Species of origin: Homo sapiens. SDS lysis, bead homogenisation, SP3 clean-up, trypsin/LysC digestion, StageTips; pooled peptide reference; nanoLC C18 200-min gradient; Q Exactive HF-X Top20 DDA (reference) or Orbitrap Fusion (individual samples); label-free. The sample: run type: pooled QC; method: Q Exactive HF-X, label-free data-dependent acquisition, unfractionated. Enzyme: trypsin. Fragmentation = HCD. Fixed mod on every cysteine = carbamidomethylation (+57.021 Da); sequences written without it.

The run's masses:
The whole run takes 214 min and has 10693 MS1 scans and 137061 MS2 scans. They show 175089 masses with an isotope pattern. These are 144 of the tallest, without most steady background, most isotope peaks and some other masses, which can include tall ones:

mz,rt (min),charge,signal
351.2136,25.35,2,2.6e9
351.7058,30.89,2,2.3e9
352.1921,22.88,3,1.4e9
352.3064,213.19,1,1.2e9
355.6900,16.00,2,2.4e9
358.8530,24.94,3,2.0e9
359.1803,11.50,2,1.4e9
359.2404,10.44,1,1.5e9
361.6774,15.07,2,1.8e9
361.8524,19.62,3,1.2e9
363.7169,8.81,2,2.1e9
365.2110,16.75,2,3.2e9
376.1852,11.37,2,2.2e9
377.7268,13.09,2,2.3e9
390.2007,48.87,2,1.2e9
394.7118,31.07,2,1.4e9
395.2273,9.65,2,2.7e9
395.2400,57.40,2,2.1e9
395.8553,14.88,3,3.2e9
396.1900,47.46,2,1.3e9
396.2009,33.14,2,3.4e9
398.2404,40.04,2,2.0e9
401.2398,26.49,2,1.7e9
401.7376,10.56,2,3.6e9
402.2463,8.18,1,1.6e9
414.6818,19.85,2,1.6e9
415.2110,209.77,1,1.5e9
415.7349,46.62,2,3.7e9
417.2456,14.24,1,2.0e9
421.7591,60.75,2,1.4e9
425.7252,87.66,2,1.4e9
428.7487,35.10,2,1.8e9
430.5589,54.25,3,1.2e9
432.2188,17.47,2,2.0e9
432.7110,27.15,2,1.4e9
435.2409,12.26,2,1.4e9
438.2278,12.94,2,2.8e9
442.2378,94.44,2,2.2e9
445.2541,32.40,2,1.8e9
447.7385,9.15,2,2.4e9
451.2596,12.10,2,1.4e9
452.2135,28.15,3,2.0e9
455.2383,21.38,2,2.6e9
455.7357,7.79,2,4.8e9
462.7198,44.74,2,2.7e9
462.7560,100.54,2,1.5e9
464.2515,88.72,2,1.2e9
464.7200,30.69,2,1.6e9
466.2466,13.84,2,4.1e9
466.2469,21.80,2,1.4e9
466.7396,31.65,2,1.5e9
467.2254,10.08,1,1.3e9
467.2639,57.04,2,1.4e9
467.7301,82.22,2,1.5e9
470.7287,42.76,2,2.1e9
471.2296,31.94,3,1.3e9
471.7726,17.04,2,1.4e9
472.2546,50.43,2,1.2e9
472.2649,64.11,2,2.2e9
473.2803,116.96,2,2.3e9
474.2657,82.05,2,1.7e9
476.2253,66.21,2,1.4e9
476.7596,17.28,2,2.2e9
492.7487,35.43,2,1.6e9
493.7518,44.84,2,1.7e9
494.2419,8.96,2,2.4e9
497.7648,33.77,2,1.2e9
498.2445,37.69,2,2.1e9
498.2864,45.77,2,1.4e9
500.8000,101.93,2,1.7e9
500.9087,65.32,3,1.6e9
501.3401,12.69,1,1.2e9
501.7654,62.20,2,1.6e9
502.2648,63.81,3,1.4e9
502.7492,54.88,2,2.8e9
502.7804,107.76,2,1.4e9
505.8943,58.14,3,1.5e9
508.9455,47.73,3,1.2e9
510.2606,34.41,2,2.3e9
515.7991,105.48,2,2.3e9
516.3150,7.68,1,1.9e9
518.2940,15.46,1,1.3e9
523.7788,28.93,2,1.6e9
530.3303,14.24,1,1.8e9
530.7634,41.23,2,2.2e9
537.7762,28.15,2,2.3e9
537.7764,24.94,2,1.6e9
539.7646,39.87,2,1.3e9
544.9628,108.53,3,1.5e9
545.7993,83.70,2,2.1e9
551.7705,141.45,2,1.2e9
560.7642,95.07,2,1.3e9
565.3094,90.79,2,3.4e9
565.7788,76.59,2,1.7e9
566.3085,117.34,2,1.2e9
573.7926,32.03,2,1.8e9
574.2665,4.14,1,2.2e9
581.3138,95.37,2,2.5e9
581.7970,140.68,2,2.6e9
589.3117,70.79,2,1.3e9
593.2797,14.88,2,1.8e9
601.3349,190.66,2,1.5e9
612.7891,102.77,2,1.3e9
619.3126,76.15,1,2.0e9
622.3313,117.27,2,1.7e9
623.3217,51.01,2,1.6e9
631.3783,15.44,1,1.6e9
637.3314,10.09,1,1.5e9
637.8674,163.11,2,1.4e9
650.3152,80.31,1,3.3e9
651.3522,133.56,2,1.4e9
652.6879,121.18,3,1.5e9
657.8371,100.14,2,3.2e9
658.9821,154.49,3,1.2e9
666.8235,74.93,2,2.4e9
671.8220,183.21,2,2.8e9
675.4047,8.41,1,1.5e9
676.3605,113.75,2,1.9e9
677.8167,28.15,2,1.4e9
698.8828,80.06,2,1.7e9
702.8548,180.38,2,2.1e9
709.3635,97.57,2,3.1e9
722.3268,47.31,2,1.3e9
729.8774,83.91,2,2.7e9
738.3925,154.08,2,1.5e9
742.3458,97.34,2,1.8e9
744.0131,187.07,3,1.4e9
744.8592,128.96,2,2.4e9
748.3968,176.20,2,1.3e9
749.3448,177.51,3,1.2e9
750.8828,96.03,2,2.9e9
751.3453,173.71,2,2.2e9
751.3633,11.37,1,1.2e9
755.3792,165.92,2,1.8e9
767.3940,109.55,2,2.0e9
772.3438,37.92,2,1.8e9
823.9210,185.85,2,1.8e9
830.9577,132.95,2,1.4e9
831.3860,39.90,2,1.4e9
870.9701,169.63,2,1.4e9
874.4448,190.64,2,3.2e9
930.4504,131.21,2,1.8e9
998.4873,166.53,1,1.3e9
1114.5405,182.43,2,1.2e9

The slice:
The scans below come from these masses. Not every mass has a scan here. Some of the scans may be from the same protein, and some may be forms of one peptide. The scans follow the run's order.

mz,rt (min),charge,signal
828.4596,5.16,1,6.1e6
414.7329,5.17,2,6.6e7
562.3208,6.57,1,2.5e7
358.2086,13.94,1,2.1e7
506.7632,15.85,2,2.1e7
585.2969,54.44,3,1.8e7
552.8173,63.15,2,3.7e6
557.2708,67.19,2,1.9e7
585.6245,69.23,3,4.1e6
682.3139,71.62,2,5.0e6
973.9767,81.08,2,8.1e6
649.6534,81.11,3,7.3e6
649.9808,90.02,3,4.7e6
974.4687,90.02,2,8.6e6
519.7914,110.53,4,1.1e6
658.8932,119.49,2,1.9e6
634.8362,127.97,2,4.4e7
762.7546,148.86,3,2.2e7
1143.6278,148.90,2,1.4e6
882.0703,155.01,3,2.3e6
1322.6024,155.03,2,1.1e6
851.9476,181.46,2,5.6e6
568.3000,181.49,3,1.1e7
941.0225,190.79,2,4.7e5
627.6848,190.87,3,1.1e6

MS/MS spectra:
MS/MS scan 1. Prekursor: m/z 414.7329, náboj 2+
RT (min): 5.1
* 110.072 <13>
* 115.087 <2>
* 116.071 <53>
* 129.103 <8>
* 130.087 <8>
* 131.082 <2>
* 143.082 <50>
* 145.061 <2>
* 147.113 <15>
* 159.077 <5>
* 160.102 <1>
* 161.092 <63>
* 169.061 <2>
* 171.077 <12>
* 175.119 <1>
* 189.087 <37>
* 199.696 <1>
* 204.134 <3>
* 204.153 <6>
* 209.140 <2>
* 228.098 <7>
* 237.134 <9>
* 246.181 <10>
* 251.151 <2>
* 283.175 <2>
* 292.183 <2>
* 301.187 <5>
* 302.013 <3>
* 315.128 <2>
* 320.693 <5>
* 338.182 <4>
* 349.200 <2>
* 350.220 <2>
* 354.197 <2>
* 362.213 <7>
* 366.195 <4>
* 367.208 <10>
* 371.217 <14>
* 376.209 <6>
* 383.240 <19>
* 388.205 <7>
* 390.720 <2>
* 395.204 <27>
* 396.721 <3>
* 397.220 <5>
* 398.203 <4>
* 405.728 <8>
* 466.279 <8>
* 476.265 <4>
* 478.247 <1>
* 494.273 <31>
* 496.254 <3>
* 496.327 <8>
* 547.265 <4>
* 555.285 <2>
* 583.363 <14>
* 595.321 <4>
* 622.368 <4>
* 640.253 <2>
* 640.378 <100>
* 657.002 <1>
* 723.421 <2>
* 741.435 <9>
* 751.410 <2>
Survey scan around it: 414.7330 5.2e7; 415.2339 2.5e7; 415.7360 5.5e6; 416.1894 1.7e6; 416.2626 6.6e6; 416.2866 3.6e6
ID: STGSIHVK
P(correct): 99%
Fragment ions:
| m/z | ion |
|---|---|
| 110.072 | imm. H |
| 129.103 | y1-H2O |
| 130.087 | y1-NH3 |
| 131.082 | internal-TG-CO |
| 145.061 | internal-GS |
| 147.113 | y1 |
| 159.077 | internal-TG |
| 161.092 | a2 |
| 171.077 | b2-H2O |
| 189.087 | b2 |
| 209.140 | internal-HV-CO |
| 228.098 | b3-H2O |
| 237.134 | internal-HV |
| 246.181 | y2 |
| 251.151 | internal-IH |
| 283.175 | y5-H2O(2+) |
| 292.183 | y5(2+) |
| 315.128 | b4-H2O |
| 320.693 | y6(2+) |
| 338.182 | internal-SIH |
| 350.220 | internal-IHV |
| 362.213 | y7-H2O(2+) |
| 371.217 | y7(2+) |
| 383.240 | y3 |
| 395.204 | internal-GSIH |
| 405.728 | p-H2O(2+) |
| 496.327 | y4 |
| 583.363 | y5 |
| 622.368 | y6-H2O |
| 640.378 | y6 |
| 723.421 | y7-H2O |
| 741.435 | y7 |

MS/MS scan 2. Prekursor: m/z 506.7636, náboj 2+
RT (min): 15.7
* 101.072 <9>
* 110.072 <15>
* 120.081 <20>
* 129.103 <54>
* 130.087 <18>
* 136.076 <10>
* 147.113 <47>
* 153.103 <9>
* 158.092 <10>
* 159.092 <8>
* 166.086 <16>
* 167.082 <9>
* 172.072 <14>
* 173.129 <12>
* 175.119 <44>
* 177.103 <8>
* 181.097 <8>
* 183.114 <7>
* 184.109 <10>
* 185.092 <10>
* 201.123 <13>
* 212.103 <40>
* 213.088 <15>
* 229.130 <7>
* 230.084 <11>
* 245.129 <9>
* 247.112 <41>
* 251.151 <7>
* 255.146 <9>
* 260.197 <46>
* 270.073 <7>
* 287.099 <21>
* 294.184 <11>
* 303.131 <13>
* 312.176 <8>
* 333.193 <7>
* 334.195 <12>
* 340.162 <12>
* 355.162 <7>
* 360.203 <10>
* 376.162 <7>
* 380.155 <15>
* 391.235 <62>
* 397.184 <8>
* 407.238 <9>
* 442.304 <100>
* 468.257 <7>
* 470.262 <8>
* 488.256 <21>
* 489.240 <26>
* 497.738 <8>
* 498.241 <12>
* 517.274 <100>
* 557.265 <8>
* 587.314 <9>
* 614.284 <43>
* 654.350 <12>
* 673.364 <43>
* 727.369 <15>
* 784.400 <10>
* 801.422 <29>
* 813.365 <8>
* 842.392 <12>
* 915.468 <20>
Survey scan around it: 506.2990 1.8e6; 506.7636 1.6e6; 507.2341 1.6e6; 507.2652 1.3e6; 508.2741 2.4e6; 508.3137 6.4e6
ID: PNQGVPSTGR
P(correct): 99%
Fragment ions:
| m/z | ion |
|---|---|
| 101.072 | imm. Q |
| 158.092 | y1-NH3 |
| 175.119 | y1 |
| 184.109 | a2 |
| 212.103 | b2 |
| 333.193 | y3 |
| 340.162 | b3 |
| 380.155 | b4-NH3 |
| 397.184 | b4 |
| 517.274 | y5 |
| 673.364 | y7 |
| 784.400 | y8-NH3 |
| 801.422 | y8 |
| 915.468 | y9 |

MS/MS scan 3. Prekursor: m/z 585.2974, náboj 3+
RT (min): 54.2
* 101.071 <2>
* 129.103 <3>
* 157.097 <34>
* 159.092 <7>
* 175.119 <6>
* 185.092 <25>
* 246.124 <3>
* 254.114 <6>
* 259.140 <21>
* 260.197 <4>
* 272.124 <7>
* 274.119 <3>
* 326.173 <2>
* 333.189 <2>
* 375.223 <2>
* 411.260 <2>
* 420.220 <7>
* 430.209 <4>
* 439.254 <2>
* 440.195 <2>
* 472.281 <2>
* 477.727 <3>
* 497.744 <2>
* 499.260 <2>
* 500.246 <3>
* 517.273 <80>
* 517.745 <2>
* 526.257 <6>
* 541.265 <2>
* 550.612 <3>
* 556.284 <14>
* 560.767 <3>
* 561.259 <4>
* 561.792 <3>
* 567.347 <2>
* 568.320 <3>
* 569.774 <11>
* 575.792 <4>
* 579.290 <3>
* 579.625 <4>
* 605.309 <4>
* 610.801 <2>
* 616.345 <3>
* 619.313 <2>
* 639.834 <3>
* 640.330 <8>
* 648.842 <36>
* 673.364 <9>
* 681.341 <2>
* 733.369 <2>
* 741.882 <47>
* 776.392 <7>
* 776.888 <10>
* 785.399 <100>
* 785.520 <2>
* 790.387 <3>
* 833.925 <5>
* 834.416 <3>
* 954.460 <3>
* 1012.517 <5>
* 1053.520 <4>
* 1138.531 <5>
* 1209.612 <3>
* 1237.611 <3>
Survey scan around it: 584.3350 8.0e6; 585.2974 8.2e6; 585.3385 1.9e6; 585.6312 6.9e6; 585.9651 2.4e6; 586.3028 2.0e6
Relative to scan 2, this peptide measures about 741.36 Da heavier. Shared peaks include scan 2's y1, y3, y5 and y7. Shifted by that mass: scan 2's b4 to 1138.531 (b10 here).
ID: SPSWQRPNQGVPSTGR
P(correct): 99%
Fragment ions:
| m/z | ion |
|---|---|
| 101.071 | imm. Q |
| 157.097 | a2 |
| 159.092 | imm. W |
| 175.119 | y1 |
| 185.092 | b2 |
| 246.124 | internal-SW-CO |
| 254.114 | b3-H2O |
| 259.140 | y5(2+) |
| 272.124 | b3 |
| 274.119 | internal-SW |
| 333.189 | y3 |
| 420.220 | y4 |
| 440.195 | b4-H2O |
| 499.260 | y5-H2O |
| 500.246 | y5-NH3 |
| 517.273 | y5 |
| 541.265 | b9(2+) |
| 556.284 | y15(3+) |
| 560.767 | b10-H2O(2+) |
| 561.259 | b10-NH3(2+) |
| 569.774 | b10(2+) |
| 579.290 | p-H2O(3+) |
| 579.625 | p-NH3(3+) |
| 610.801 | b11-NH3(2+) |
| 616.345 | y6 |
| 619.313 | b11(2+) |
| 639.834 | y12-H2O(2+) |
| 640.330 | y12-NH3(2+) |
| 648.842 | y12(2+) |
| 673.364 | y7 |
| 733.369 | y13-NH3(2+) |
| 741.882 | y13(2+) |
| 776.392 | y14-H2O(2+) |
| 776.888 | y14-NH3(2+) |
| 785.399 | y14(2+) |
| 790.387 | b15(2+) |
| 833.925 | y15(2+) |
| 1012.517 | y10 |
| 1138.531 | b10 |
| 1209.612 | a11 |
| 1237.611 | b11 |

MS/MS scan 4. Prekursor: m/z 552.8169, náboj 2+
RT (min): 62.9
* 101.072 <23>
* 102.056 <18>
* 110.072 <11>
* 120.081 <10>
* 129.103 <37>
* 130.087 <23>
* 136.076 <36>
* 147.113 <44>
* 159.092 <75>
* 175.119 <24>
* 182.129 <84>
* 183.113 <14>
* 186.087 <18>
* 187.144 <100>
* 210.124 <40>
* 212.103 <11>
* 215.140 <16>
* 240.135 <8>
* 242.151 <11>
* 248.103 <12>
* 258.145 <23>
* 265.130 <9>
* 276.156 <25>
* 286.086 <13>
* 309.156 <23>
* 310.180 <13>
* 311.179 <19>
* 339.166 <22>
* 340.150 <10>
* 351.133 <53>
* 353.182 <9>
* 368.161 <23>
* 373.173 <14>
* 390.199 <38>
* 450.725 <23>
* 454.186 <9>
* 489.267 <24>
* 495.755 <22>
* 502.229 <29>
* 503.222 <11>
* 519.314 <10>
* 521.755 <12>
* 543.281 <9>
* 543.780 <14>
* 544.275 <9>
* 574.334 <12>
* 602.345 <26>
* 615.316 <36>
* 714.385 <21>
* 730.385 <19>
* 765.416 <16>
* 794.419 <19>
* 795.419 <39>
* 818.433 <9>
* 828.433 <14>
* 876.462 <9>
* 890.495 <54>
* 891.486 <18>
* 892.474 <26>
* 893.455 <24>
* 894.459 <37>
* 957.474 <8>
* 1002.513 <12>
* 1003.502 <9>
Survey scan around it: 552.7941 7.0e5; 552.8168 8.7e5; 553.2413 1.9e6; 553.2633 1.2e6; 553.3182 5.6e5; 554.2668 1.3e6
ID: TIGSQVATLSK
P(correct): 50%
Other candidates: other 50%
Fragment ions:
| m/z | ion |
|---|---|
| 101.072 | imm. Q |
| 129.103 | y1-H2O |
| 130.087 | y1-NH3 |
| 147.113 | y1 |
| 187.144 | a2 |
| 215.140 | b2 |
| 519.314 | y5 |
| 890.495 | y9 |

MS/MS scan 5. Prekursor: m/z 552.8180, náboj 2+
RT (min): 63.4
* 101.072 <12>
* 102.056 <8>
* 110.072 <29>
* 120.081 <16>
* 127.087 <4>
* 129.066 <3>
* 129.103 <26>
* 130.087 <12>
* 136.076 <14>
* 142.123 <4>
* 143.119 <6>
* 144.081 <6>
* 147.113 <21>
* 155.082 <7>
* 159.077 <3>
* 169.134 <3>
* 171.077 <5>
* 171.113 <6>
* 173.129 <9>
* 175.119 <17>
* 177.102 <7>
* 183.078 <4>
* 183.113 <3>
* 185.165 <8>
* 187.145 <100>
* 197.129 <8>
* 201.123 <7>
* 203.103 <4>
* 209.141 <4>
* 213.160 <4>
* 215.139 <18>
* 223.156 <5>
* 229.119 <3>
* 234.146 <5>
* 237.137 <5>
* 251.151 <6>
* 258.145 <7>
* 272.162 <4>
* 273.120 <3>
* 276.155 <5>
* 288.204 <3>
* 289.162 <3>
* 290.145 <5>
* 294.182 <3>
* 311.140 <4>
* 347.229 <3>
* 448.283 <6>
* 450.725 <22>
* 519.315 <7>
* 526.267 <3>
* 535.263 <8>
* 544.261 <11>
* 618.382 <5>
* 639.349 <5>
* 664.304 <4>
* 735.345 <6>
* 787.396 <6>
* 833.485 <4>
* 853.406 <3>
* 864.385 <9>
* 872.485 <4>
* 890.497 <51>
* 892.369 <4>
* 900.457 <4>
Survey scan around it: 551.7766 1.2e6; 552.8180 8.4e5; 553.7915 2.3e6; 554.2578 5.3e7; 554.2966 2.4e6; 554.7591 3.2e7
ID: TIGSQVATLSK
P(correct): 99%
Fragment ions:
| m/z | ion |
|---|---|
| 101.072 | imm. Q |
| 129.103 | y1-H2O |
| 130.087 | y1-NH3 |
| 143.119 | internal-IG-CO |
| 147.113 | y1 |
| 171.113 | internal-IG |
| 173.129 | internal-LS-CO |
| 183.113 | internal-LS-H2O |
| 187.145 | a2 |
| 197.129 | b2-H2O |
| 201.123 | internal-LS |
| 215.139 | b2 |
| 234.146 | y2 |
| 258.145 | internal-IGS |
| 272.162 | b3 |
| 273.120 | internal-GSQ |
| 347.229 | y3 |
| 448.283 | y4 |
| 519.315 | y5 |
| 618.382 | y6 |
| 639.349 | b7-H2O |
| 833.485 | y8 |
| 872.485 | y9-H2O |
| 890.497 | y9 |

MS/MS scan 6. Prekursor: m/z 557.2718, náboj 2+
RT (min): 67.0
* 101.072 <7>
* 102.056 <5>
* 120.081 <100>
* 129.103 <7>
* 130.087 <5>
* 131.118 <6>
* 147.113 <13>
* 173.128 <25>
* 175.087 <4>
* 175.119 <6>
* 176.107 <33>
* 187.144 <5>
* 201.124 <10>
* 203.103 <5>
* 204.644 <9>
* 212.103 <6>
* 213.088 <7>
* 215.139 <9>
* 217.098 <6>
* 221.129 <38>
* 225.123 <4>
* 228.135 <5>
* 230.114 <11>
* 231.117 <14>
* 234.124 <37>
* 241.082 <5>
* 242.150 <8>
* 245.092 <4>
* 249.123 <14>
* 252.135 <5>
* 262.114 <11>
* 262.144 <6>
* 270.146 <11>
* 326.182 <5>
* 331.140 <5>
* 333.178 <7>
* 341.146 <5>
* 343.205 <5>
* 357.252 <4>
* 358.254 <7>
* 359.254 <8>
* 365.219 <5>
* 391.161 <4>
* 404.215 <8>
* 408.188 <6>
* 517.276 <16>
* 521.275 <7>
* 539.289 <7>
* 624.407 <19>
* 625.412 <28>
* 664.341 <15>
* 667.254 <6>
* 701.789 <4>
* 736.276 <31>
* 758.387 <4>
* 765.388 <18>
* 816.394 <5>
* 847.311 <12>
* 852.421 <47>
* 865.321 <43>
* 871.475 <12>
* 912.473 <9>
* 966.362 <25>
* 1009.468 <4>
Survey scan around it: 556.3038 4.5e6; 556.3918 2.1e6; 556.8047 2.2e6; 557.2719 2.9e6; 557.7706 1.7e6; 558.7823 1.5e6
ID: NFSTFSSPAR
P(correct): 99%
Fragment ions:
| m/z | ion |
|---|---|
| 120.081 | imm. F |
| 175.119 | y1 |
| 234.124 | a2 |
| 245.092 | b2-NH3 |
| 326.182 | y3-NH3 |
| 331.140 | b3-H2O |
| 343.205 | y3 |
| 517.276 | y5 |
| 664.341 | y6 |
| 765.388 | y7 |
| 852.421 | y8 |

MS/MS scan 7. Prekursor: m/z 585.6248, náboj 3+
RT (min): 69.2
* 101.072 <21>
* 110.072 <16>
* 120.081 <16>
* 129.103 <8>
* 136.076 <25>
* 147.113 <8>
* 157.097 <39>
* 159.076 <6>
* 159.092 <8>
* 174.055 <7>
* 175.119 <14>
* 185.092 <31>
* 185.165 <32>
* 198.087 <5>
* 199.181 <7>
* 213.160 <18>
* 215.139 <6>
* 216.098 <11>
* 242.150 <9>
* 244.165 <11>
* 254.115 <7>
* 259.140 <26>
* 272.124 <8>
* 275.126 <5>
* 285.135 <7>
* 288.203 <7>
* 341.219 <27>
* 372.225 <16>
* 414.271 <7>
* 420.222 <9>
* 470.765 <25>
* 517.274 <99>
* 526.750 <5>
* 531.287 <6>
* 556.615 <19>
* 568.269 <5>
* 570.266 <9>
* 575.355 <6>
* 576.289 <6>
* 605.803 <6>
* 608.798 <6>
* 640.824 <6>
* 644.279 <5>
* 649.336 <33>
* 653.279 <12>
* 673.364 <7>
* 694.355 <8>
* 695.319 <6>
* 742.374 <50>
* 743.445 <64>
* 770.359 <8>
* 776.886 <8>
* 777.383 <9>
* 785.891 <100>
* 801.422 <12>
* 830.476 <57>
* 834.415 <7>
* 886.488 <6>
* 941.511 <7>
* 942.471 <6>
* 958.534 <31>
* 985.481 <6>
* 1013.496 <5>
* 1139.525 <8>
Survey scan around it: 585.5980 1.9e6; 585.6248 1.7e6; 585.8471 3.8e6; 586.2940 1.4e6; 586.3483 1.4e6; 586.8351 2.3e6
Relative to scan 3, this peptide measures about 0.98 Da heavier. Recurring here: that scan's b2, b3, y1, y4, y5, y5(2+) and y7. Shifted by that mass, divided by the ion's charge: scan 3's b10 to 1139.525, b10(2+) to 570.266, y12(2+) to 649.336, y13(2+) to 742.374, y14(2+) to 785.891.
ID: SPSWQ[Deamidated]RPNQGVPSTGR
P(correct): 65%
Other candidates: SPSWQRPN[Deamidated]QGVPSTGR 35%
Fragment ions under the best match:
| m/z | ion |
|---|---|
| 101.072 | imm. Q |
| 157.097 | a2 |
| 159.076 | internal-TG |
| 159.092 | imm. W |
| 175.119 | y1 |
| 185.092 | b2 |
| 254.115 | b3-H2O |
| 259.140 | y5(2+) |
| 272.124 | b3 |
| 420.222 | y4 |
| 517.274 | y5 |
| 556.615 | y15(3+) |
| 570.266 | b10(2+) |
| 640.824 | y12-NH3(2+) |
| 649.336 | y12(2+) |
| 673.364 | y7 |
| 742.374 | y13(2+) |
| 776.886 | y14-H2O(2+) |
| 777.383 | y14-NH3(2+) |
| 785.891 | y14(2+) |
| 801.422 | y8 |
| 834.415 | y15(2+) |
| 1139.525 | b10 |

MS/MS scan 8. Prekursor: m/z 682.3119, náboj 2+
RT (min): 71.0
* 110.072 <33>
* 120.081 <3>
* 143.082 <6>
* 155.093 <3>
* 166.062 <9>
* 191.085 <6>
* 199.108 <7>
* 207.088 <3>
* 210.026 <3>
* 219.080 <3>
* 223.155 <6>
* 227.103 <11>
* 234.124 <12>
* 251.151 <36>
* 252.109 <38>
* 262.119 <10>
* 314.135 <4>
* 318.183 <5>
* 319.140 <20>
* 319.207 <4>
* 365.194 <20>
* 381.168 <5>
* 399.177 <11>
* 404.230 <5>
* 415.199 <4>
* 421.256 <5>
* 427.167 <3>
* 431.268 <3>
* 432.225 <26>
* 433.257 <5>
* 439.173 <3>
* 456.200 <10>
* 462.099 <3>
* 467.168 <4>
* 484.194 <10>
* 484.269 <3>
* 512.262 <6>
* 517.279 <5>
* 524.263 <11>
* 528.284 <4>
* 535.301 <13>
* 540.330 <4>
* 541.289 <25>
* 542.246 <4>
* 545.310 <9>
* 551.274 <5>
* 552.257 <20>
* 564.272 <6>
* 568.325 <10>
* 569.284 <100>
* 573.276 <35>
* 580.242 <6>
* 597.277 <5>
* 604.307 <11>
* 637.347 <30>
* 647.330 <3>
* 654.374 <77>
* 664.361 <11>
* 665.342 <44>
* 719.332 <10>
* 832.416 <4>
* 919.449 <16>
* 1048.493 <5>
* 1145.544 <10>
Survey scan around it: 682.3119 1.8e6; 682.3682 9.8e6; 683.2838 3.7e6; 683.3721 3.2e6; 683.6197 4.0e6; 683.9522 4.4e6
ID: SMPESLDSPTSGR
P(correct): 90%
Fragment ions:
| m/z | ion |
|---|---|
| 191.085 | a2 |
| 219.080 | b2 |
| 427.167 | b4-H2O |
| 517.279 | y5 |
| 564.272 | y11-H2O(2+) |
| 573.276 | y11(2+) |
| 604.307 | y6 |
| 719.332 | y7 |
| 832.416 | y8 |
| 919.449 | y9 |
| 1048.493 | y10 |
| 1145.544 | y11 |

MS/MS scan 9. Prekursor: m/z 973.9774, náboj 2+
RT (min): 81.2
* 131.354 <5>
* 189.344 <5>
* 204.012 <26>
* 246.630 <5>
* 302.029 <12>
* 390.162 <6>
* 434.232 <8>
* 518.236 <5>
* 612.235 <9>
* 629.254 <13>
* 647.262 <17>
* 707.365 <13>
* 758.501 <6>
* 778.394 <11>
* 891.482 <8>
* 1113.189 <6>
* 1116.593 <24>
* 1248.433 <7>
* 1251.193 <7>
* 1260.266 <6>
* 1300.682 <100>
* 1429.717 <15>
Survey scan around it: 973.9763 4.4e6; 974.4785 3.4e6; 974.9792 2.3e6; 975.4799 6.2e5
ID: TSNSQEPSPQLASSVASTR
P(correct): 90%
Fragment ions:
| m/z | ion |
|---|---|
| 390.162 | b4 |
| 434.232 | y4 |
| 629.254 | b6-H2O |
| 647.262 | b6 |
| 707.365 | y7 |
| 778.394 | y8 |
| 891.482 | y9 |
| 1116.593 | y11 |
| 1300.682 | y13 |
| 1429.717 | y14 |

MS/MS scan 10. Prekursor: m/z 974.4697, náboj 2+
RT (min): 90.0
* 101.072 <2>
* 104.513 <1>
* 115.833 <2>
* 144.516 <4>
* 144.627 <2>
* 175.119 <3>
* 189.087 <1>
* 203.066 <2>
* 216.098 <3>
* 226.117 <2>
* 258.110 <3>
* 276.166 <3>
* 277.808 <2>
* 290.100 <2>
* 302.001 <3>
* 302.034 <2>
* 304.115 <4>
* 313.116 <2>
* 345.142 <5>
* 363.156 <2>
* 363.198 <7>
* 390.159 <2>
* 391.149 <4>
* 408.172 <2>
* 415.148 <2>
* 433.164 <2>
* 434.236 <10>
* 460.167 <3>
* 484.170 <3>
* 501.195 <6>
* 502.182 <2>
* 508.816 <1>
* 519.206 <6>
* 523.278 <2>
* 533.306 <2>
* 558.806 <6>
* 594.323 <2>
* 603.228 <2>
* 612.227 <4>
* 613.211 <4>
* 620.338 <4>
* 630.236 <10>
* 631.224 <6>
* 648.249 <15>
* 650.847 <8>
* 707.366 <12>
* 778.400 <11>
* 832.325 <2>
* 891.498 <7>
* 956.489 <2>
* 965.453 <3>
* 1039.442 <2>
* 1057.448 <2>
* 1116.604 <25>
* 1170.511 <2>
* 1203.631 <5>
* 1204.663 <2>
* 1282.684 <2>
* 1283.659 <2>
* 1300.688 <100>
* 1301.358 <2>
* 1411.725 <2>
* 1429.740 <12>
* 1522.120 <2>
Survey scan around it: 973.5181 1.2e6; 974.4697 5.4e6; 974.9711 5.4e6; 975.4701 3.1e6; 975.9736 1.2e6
Against scan 9, the neutral mass is about 0.98 Da heavier. The peaks in common include that scan's y4, y7, y8, y9, y11, y13 and y14. Moved by the same mass: that scan's b4 to 391.149, b6 to 648.249.
ID: TSN[Deamidated]SQEPSPQLASSVASTR
P(correct): 99%
Fragment ions:
| m/z | ion |
|---|---|
| 101.072 | imm. Q |
| 175.119 | y1 |
| 189.087 | b2 |
| 203.066 | internal-SN[Deamidated] |
| 216.098 | internal-SQ |
| 226.117 | internal-PQ |
| 258.110 | internal-QE |
| 276.166 | y2 |
| 290.100 | internal-SN[Deamidated]S |
| 304.115 | b3 |
| 345.142 | internal-SQE |
| 363.198 | y3 |
| 391.149 | b4 |
| 434.236 | y4 |
| 460.167 | internal-N[Deamidated]SQE |
| 501.195 | b5-H2O |
| 502.182 | b5-NH3 |
| 519.206 | b5 |
| 533.306 | y5 |
| 558.806 | y11(2+) |
| 594.323 | internal-PSPQLA |
| 620.338 | y6 |
| 630.236 | b6-H2O |
| 631.224 | b6-NH3 |
| 648.249 | b6 |
| 650.847 | y13(2+) |
| 707.366 | y7 |
| 778.400 | y8 |
| 832.325 | b8 |
| 891.498 | y9 |
| 965.453 | p-H2O(2+) |
| 1039.442 | b10-H2O |
| 1057.448 | b10 |
| 1116.604 | y11 |
| 1170.511 | b11 |
| 1203.631 | y12 |
| 1282.684 | y13-H2O |
| 1283.659 | y13-NH3 |
| 1300.688 | y13 |
| 1411.725 | y14-H2O |
| 1429.740 | y14 |

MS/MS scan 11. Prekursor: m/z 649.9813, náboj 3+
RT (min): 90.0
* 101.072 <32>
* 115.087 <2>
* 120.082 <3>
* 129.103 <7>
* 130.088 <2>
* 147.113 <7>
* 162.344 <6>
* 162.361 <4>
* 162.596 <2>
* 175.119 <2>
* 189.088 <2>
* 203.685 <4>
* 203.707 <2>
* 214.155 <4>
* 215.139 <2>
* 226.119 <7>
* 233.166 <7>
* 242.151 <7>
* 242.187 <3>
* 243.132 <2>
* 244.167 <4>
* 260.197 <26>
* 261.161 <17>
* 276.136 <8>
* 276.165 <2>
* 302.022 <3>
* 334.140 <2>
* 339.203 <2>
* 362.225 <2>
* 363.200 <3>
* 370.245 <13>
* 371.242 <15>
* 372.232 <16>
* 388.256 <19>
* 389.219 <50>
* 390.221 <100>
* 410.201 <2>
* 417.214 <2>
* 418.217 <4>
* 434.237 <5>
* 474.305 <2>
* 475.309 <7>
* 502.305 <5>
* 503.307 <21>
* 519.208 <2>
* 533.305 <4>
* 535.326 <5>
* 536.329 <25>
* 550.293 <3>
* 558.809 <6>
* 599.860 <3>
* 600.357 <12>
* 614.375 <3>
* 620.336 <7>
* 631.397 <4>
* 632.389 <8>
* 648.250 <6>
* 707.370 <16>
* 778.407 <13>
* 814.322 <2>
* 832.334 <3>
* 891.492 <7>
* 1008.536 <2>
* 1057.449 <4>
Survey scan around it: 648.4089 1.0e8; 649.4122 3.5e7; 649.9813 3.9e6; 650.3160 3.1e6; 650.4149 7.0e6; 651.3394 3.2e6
The same neutral mass as scan 10, at another charge and at about the same time. Recurring here: scan 10's y3, y4, y5, y6, y7, y8, y9 and y11(2+).
ID: TSN[Deamidated]SQEPSPQLASSVASTR
P(correct): 70%
Other candidates: TSNSQ[Deamidated]EPSPQLASSVASTR 30%
Fragment ions under the best match:
| m/z | ion |
|---|---|
| 101.072 | imm. Q |
| 175.119 | y1 |
| 189.088 | b2 |
| 276.165 | y2 |
| 363.200 | y3 |
| 417.214 | y4-NH3 |
| 434.237 | y4 |
| 519.208 | b5 |
| 533.305 | y5 |
| 550.293 | y11-NH3(2+) |
| 558.809 | y11(2+) |
| 620.336 | y6 |
| 648.250 | b6 |
| 707.370 | y7 |
| 778.407 | y8 |
| 814.322 | b8-H2O |
| 832.334 | b8 |
| 891.492 | y9 |
| 1057.449 | b10 |

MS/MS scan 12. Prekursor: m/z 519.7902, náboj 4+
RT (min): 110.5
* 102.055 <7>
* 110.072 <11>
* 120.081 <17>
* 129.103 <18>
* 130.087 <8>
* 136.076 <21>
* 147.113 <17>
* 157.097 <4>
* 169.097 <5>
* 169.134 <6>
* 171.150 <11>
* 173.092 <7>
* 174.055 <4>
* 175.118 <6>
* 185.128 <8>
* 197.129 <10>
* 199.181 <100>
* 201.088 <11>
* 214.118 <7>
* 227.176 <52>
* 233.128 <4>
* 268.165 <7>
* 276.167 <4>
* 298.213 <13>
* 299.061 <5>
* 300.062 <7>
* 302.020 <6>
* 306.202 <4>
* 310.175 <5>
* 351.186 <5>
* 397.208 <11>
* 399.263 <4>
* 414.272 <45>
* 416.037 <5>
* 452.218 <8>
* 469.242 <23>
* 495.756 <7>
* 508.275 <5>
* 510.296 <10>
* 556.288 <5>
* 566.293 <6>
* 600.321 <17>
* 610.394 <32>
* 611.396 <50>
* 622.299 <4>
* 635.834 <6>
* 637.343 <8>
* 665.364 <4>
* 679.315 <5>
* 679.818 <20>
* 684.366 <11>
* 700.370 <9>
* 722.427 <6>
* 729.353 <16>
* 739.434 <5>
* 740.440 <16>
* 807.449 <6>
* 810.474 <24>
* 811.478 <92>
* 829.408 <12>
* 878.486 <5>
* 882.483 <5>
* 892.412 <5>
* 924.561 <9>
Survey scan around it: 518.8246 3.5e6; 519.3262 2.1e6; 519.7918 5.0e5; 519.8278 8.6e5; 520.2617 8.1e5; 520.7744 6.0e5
ID: LPVAGLSAPAPSHAGLPVHER
P(correct): 90%
Fragment ions:
| m/z | ion |
|---|---|
| 102.055 | imm. E |
| 110.072 | imm. H |
| 175.118 | y1 |
| 310.175 | y5-H2O(2+) |
| 508.275 | y9(2+) |
| 600.321 | y11(2+) |
| 635.834 | y12(2+) |
| 637.343 | y5 |
| 684.366 | y13(2+) |
| 807.449 | y7 |
| 878.486 | y8 |
Probably mixed in: LLAEPVPGIK [z=2] - y1 147.113, b2 227.176, b3 298.213, y4 414.272, y6 610.394, y7 739.434, y8 810.474

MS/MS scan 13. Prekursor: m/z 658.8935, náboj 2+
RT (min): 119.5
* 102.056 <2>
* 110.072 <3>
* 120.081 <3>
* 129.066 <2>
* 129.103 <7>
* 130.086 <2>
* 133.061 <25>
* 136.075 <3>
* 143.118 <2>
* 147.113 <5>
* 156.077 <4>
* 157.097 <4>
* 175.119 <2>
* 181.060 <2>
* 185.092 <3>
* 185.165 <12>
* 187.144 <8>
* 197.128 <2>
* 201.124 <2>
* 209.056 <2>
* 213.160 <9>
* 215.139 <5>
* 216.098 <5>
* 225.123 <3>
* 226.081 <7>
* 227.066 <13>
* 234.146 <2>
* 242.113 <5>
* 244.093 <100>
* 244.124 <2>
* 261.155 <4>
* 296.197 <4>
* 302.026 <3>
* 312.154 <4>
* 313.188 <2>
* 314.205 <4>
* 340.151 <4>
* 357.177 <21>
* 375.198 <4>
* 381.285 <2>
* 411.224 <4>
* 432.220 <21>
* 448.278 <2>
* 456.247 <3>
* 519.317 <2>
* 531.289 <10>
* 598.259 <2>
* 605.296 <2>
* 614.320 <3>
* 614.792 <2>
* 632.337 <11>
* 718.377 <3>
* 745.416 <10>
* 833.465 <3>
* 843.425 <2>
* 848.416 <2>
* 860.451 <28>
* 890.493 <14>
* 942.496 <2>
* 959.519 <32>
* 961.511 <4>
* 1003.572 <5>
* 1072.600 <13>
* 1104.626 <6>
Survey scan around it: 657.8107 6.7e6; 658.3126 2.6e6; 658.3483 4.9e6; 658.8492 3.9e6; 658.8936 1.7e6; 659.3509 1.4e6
Relative to scan 5, this peptide measures about 212.15 Da heavier. Shared peaks include that scan's y1, y2, y4, y5 and y9.
ID: VLTIGSQVATLSK
P(correct): 90%
Fragment ions:
| m/z | ion |
|---|---|
| 129.103 | y1-H2O |
| 130.086 | y1-NH3 |
| 147.113 | y1 |
| 185.165 | a2 |
| 213.160 | b2 |
| 234.146 | y2 |
| 296.197 | b3-H2O |
| 314.205 | b3 |
| 448.278 | y4 |
| 519.317 | y5 |
| 833.465 | y8 |
| 890.493 | y9 |
| 1003.572 | y10 |
| 1104.626 | y11 |

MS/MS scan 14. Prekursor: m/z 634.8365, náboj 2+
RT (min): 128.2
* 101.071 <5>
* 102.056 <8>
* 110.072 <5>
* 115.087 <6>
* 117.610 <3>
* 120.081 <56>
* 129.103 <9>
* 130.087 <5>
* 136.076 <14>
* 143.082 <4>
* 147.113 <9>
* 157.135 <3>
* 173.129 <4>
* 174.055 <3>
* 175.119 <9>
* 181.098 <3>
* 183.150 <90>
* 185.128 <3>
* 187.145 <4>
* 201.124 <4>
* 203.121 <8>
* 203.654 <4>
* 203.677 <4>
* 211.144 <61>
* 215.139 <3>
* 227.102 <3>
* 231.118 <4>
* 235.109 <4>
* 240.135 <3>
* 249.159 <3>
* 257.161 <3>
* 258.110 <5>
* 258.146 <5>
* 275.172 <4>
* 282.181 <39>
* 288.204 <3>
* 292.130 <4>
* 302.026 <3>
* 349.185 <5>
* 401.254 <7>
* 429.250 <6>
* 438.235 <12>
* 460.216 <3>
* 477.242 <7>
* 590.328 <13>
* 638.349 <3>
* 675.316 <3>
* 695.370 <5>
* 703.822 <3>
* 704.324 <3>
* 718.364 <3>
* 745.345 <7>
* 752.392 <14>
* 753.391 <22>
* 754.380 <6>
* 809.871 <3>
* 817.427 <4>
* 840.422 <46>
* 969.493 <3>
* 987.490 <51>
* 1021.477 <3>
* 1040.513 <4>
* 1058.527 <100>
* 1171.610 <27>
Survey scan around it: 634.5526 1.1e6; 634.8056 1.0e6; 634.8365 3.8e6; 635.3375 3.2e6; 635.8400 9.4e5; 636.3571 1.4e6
ID: PLAFSYLQSSR
P(correct): 99%
Fragment ions:
| m/z | ion |
|---|---|
| 101.071 | imm. Q |
| 120.081 | imm. F |
| 136.076 | imm. Y |
| 157.135 | internal-LA-CO |
| 175.119 | y1 |
| 183.150 | a2 |
| 185.128 | internal-LA |
| 211.144 | b2 |
| 235.109 | internal-FS |
| 282.181 | b3 |
| 349.185 | y3 |
| 401.254 | a4 |
| 429.250 | b4 |
| 460.216 | y4-NH3 |
| 477.242 | y4 |
| 590.328 | y5 |
| 753.391 | y6 |
| 840.422 | y7 |
| 987.490 | y8 |
| 1040.513 | y9-H2O |
| 1058.527 | y9 |
| 1171.610 | y10 |

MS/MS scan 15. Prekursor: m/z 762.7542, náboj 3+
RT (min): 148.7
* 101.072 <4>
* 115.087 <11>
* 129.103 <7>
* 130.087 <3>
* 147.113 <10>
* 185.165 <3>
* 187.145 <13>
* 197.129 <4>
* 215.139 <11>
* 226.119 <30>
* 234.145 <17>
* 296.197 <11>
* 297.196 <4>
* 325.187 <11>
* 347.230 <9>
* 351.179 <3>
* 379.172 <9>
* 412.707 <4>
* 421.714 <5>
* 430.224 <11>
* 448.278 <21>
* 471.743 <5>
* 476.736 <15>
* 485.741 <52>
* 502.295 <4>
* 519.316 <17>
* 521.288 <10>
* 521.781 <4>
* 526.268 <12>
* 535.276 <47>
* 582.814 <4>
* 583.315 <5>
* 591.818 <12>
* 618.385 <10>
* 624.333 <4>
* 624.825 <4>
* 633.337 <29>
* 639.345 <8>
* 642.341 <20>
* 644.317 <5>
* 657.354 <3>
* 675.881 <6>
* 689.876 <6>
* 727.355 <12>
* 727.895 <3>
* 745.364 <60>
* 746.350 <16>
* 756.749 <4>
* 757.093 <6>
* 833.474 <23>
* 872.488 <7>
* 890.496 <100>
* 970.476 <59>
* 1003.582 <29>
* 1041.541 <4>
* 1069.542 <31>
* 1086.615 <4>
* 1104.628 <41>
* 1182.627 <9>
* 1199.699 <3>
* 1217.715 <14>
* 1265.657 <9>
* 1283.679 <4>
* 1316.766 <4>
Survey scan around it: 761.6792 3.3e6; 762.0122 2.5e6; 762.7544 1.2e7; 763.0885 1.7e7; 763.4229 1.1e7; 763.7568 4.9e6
Compared with scan 13, this peptide measures about 969.47 Da heavier. The peaks in common include scan 13's y1, y2, y4, y5, y8, y9, y10 and y11. Moved by the same mass: that scan's b2 to 1182.627 (b12 here), b3 to 1283.679 (b13 here).
ID: SGPHPPATPQVLTIGSQVATLSK
P(correct): 99%
Fragment ions:
| m/z | ion |
|---|---|
| 101.072 | imm. Q |
| 129.103 | y1-H2O |
| 130.087 | y1-NH3 |
| 147.113 | y1 |
| 187.145 | internal-LT-CO |
| 197.129 | internal-LT-H2O |
| 215.139 | internal-LT |
| 226.119 | internal-PQ |
| 234.145 | y2 |
| 325.187 | internal-PQV |
| 347.230 | y3 |
| 351.179 | a4 |
| 379.172 | b4 |
| 412.707 | b9-H2O(2+) |
| 421.714 | b9(2+) |
| 448.278 | y4 |
| 476.736 | b10-H2O(2+) |
| 485.741 | b10(2+) |
| 502.295 | y10(2+) |
| 519.316 | y5 |
| 526.268 | b11-H2O(2+) |
| 535.276 | b11(2+) |
| 582.814 | b12-H2O(2+) |
| 583.315 | b12-H2O(2+) iso1 |
| 591.818 | b12(2+) |
| 618.385 | y6 |
| 633.337 | b13-H2O(2+) |
| 642.341 | b13(2+) |
| 644.317 | b7 |
| 689.876 | b14-H2O(2+) |
| 727.355 | b8-H2O |
| 745.364 | b8 |
| 756.749 | p-H2O(3+) |
| 833.474 | y8 |
| 872.488 | y9-H2O |
| 890.496 | y9 |
| 970.476 | b10 |
| 1003.582 | y10 |
| 1069.542 | b11 |
| 1086.615 | y11-H2O |
| 1104.628 | y11 |
| 1182.627 | b12 |
| 1199.699 | y12-H2O |
| 1217.715 | y12 |
| 1265.657 | b13-H2O |
| 1283.679 | b13 |

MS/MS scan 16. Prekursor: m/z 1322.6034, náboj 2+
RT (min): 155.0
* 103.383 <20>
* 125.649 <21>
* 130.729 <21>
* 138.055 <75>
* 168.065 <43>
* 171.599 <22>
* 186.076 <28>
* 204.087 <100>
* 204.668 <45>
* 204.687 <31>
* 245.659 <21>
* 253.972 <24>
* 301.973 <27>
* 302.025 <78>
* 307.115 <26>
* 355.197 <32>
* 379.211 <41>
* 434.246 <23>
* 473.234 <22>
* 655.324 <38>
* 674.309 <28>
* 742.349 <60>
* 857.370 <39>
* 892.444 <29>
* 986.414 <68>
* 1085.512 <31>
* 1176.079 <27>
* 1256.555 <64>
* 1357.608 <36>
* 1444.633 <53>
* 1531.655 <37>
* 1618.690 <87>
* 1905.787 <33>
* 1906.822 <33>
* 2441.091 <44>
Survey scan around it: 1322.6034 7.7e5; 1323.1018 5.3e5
ID: VATTYSSLSSSTGNVEDSFEGFR, carrying O-linked sugar of composition HexNAc1 (+203.079 Da) at an undetermined site
P(correct): 90%
Fragment ions:
| m/z | ion |
|---|---|
| 138.055 | HexNAc fragment |
| 168.065 | HexNAc-2H2O |
| 186.076 | HexNAc-H2O |
| 204.087 | HexNAc |
| 355.197 | b4-H2O |
| 379.211 | y3 |
| 655.324 | y5 |
| 742.349 | y6 |
| 857.370 | y7 |
| 892.444 | b9-H2O |
| 986.414 | y8 |
| 1256.555 | y11 |
| 1357.608 | y12 |
| 1444.633 | y13 |
| 1531.655 | y14 |
| 1618.690 | y15 |
| 2441.091 | Y0 |

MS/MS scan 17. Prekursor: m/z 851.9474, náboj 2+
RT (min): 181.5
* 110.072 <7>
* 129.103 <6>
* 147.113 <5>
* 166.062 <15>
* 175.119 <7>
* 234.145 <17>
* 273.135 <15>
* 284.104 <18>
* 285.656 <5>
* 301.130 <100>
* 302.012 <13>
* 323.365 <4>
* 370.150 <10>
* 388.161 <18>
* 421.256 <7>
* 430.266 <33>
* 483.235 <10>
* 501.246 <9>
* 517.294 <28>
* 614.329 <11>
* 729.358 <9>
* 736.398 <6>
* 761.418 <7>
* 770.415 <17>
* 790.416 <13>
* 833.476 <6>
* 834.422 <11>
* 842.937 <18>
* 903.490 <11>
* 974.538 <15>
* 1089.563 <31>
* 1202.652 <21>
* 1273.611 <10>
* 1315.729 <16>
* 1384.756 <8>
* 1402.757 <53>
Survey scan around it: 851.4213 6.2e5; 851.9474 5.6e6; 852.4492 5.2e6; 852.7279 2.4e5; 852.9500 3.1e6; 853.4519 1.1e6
ID: YHSLLDALCISPVSK
P(correct): 99%
Fragment ions:
| m/z | ion |
|---|---|
| 110.072 | imm. H |
| 129.103 | y1-H2O |
| 147.113 | y1 |
| 234.145 | y2 |
| 273.135 | a2 |
| 301.130 | b2 |
| 370.150 | b3-H2O |
| 388.161 | b3 |
| 430.266 | y4 |
| 483.235 | b4-H2O |
| 501.246 | b4 |
| 517.294 | y5 |
| 614.329 | b5 |
| 729.358 | b6 |
| 761.418 | y14-H2O(2+) |
| 770.415 | y14(2+) |
| 790.416 | y7 |
| 842.937 | p-H2O(2+) |
| 903.490 | y8 |
| 974.538 | y9 |
| 1089.563 | y10 |
| 1202.652 | y11 |
| 1273.611 | b11 |
| 1315.729 | y12 |
| 1384.756 | y13-H2O |
| 1402.757 | y13 |

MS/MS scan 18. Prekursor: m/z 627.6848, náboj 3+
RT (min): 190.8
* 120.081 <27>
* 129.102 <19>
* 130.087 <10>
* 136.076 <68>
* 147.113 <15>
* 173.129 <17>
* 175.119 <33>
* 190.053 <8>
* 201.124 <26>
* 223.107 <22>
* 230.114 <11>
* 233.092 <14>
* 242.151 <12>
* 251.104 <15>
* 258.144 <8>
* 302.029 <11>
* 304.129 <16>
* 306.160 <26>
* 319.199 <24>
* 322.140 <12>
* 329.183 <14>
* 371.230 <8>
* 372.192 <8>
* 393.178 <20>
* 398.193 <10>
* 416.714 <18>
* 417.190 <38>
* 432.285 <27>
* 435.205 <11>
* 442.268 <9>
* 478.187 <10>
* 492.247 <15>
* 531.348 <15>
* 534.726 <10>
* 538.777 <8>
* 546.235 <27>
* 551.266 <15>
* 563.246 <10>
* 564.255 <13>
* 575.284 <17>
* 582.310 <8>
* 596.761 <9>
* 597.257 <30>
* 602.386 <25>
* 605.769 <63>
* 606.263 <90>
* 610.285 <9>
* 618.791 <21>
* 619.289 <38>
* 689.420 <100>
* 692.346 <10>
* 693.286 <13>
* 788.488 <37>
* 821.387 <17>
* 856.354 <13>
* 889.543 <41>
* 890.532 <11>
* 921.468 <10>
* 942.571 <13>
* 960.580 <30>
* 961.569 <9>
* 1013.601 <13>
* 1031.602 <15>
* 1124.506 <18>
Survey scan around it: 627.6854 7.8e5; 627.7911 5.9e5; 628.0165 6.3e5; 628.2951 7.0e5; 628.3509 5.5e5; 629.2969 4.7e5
ID: YSAAVLSSAAATVSAVIATK
P(correct): 99%
Fragment ions:
| m/z | ion |
|---|---|
| 129.102 | y1-H2O |
| 130.087 | y1-NH3 |
| 136.076 | imm. Y |
| 147.113 | y1 |
| 173.129 | internal-LS-CO |
| 201.124 | internal-LS |
| 223.107 | a2 |
| 230.114 | internal-SAA |
| 233.092 | b2-H2O |
| 242.151 | internal-AAV |
| 251.104 | b2 |
| 258.144 | internal-VSA |
| 304.129 | b3-H2O |
| 319.199 | y3 |
| 322.140 | b3 |
| 329.183 | internal-SAAV |
| 371.230 | internal-AVLS |
| 393.178 | b4 |
| 432.285 | y4 |
| 492.247 | b5 |
| 531.348 | y5 |
| 602.386 | y6 |
| 689.420 | y7 |
| 788.488 | y8 |
| 889.543 | y9 |
| 921.468 | b10 |
| 942.571 | y10-H2O |
| 960.580 | y10 |
| 1013.601 | y11-H2O |
| 1031.602 | y11 |

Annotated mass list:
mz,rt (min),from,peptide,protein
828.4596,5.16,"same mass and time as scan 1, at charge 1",STGSIHVK,PDLIM5
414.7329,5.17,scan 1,STGSIHVK,PDLIM5
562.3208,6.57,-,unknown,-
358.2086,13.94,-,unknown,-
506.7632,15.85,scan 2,PNQGVPSTGR,PDLIM5 (or a close relative)
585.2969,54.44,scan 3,SPSWQRPNQGVPSTGR,PDLIM5 (or a close relative)
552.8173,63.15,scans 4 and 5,TIGSQVATLSK,PDLIM5
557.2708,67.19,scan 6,NFSTFSSPAR,PDLIM5
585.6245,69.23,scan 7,SPSWQ[Deamidated]RPNQGVPSTGR (site uncertain),PDLIM5 (or a close relative)
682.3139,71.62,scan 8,SMPESLDSPTSGR,PDLIM5 (or a close relative)
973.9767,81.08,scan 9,TSNSQEPSPQLASSVASTR,PDLIM5
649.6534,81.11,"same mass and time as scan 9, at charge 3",TSNSQEPSPQLASSVASTR,PDLIM5
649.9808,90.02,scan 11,TSN[Deamidated]SQEPSPQLASSVASTR (site uncertain),PDLIM5
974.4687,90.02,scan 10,TSN[Deamidated]SQEPSPQLASSVASTR,PDLIM5
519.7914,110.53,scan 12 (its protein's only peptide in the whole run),LPVAGLSAPAPSHAGLPVHER,CTF1 (rests on one peptide)
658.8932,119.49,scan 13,VLTIGSQVATLSK,PDLIM5
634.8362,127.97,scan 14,PLAFSYLQSSR,PDLIM5
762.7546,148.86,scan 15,SGPHPPATPQVLTIGSQVATLSK,PDLIM5
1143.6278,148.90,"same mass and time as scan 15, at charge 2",SGPHPPATPQVLTIGSQVATLSK,PDLIM5
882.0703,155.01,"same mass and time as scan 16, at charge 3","VATTYSSLSSSTGNVEDSFEGFR, carrying O-linked sugar of composition HexNAc1 (+203.079 Da) at an undetermined site",PDLIM5
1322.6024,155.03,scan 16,VATTYSSLSSSTGNVEDSFEGFR with O-linked sugar of composition HexNAc1 (+203.079 Da); the site is not settled,PDLIM5
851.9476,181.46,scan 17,YHSLLDALCISPVSK,PDLIM5
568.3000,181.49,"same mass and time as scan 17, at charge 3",YHSLLDALCISPVSK,PDLIM5
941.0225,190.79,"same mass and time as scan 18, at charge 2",YSAAVLSSAAATVSAVIATK,PDLIM5
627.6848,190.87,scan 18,YSAAVLSSAAATVSAVIATK,PDLIM5

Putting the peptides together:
- Scans 1, 2, 3, 5, 6, 7, 8, 9, 10, 11, 13, 14, 15, 16, 17 and 18: 13 peptides of Isoform 6 of PDZ and LIM domain protein 5 (PDLIM5, Q96HC4-6). These scans cover residues 215-290, 299-324, 326-333, 335-366 and 389-404 of its 625 residues. 3 of the peptides could also come from a close relative. Scan 4 may belong here too.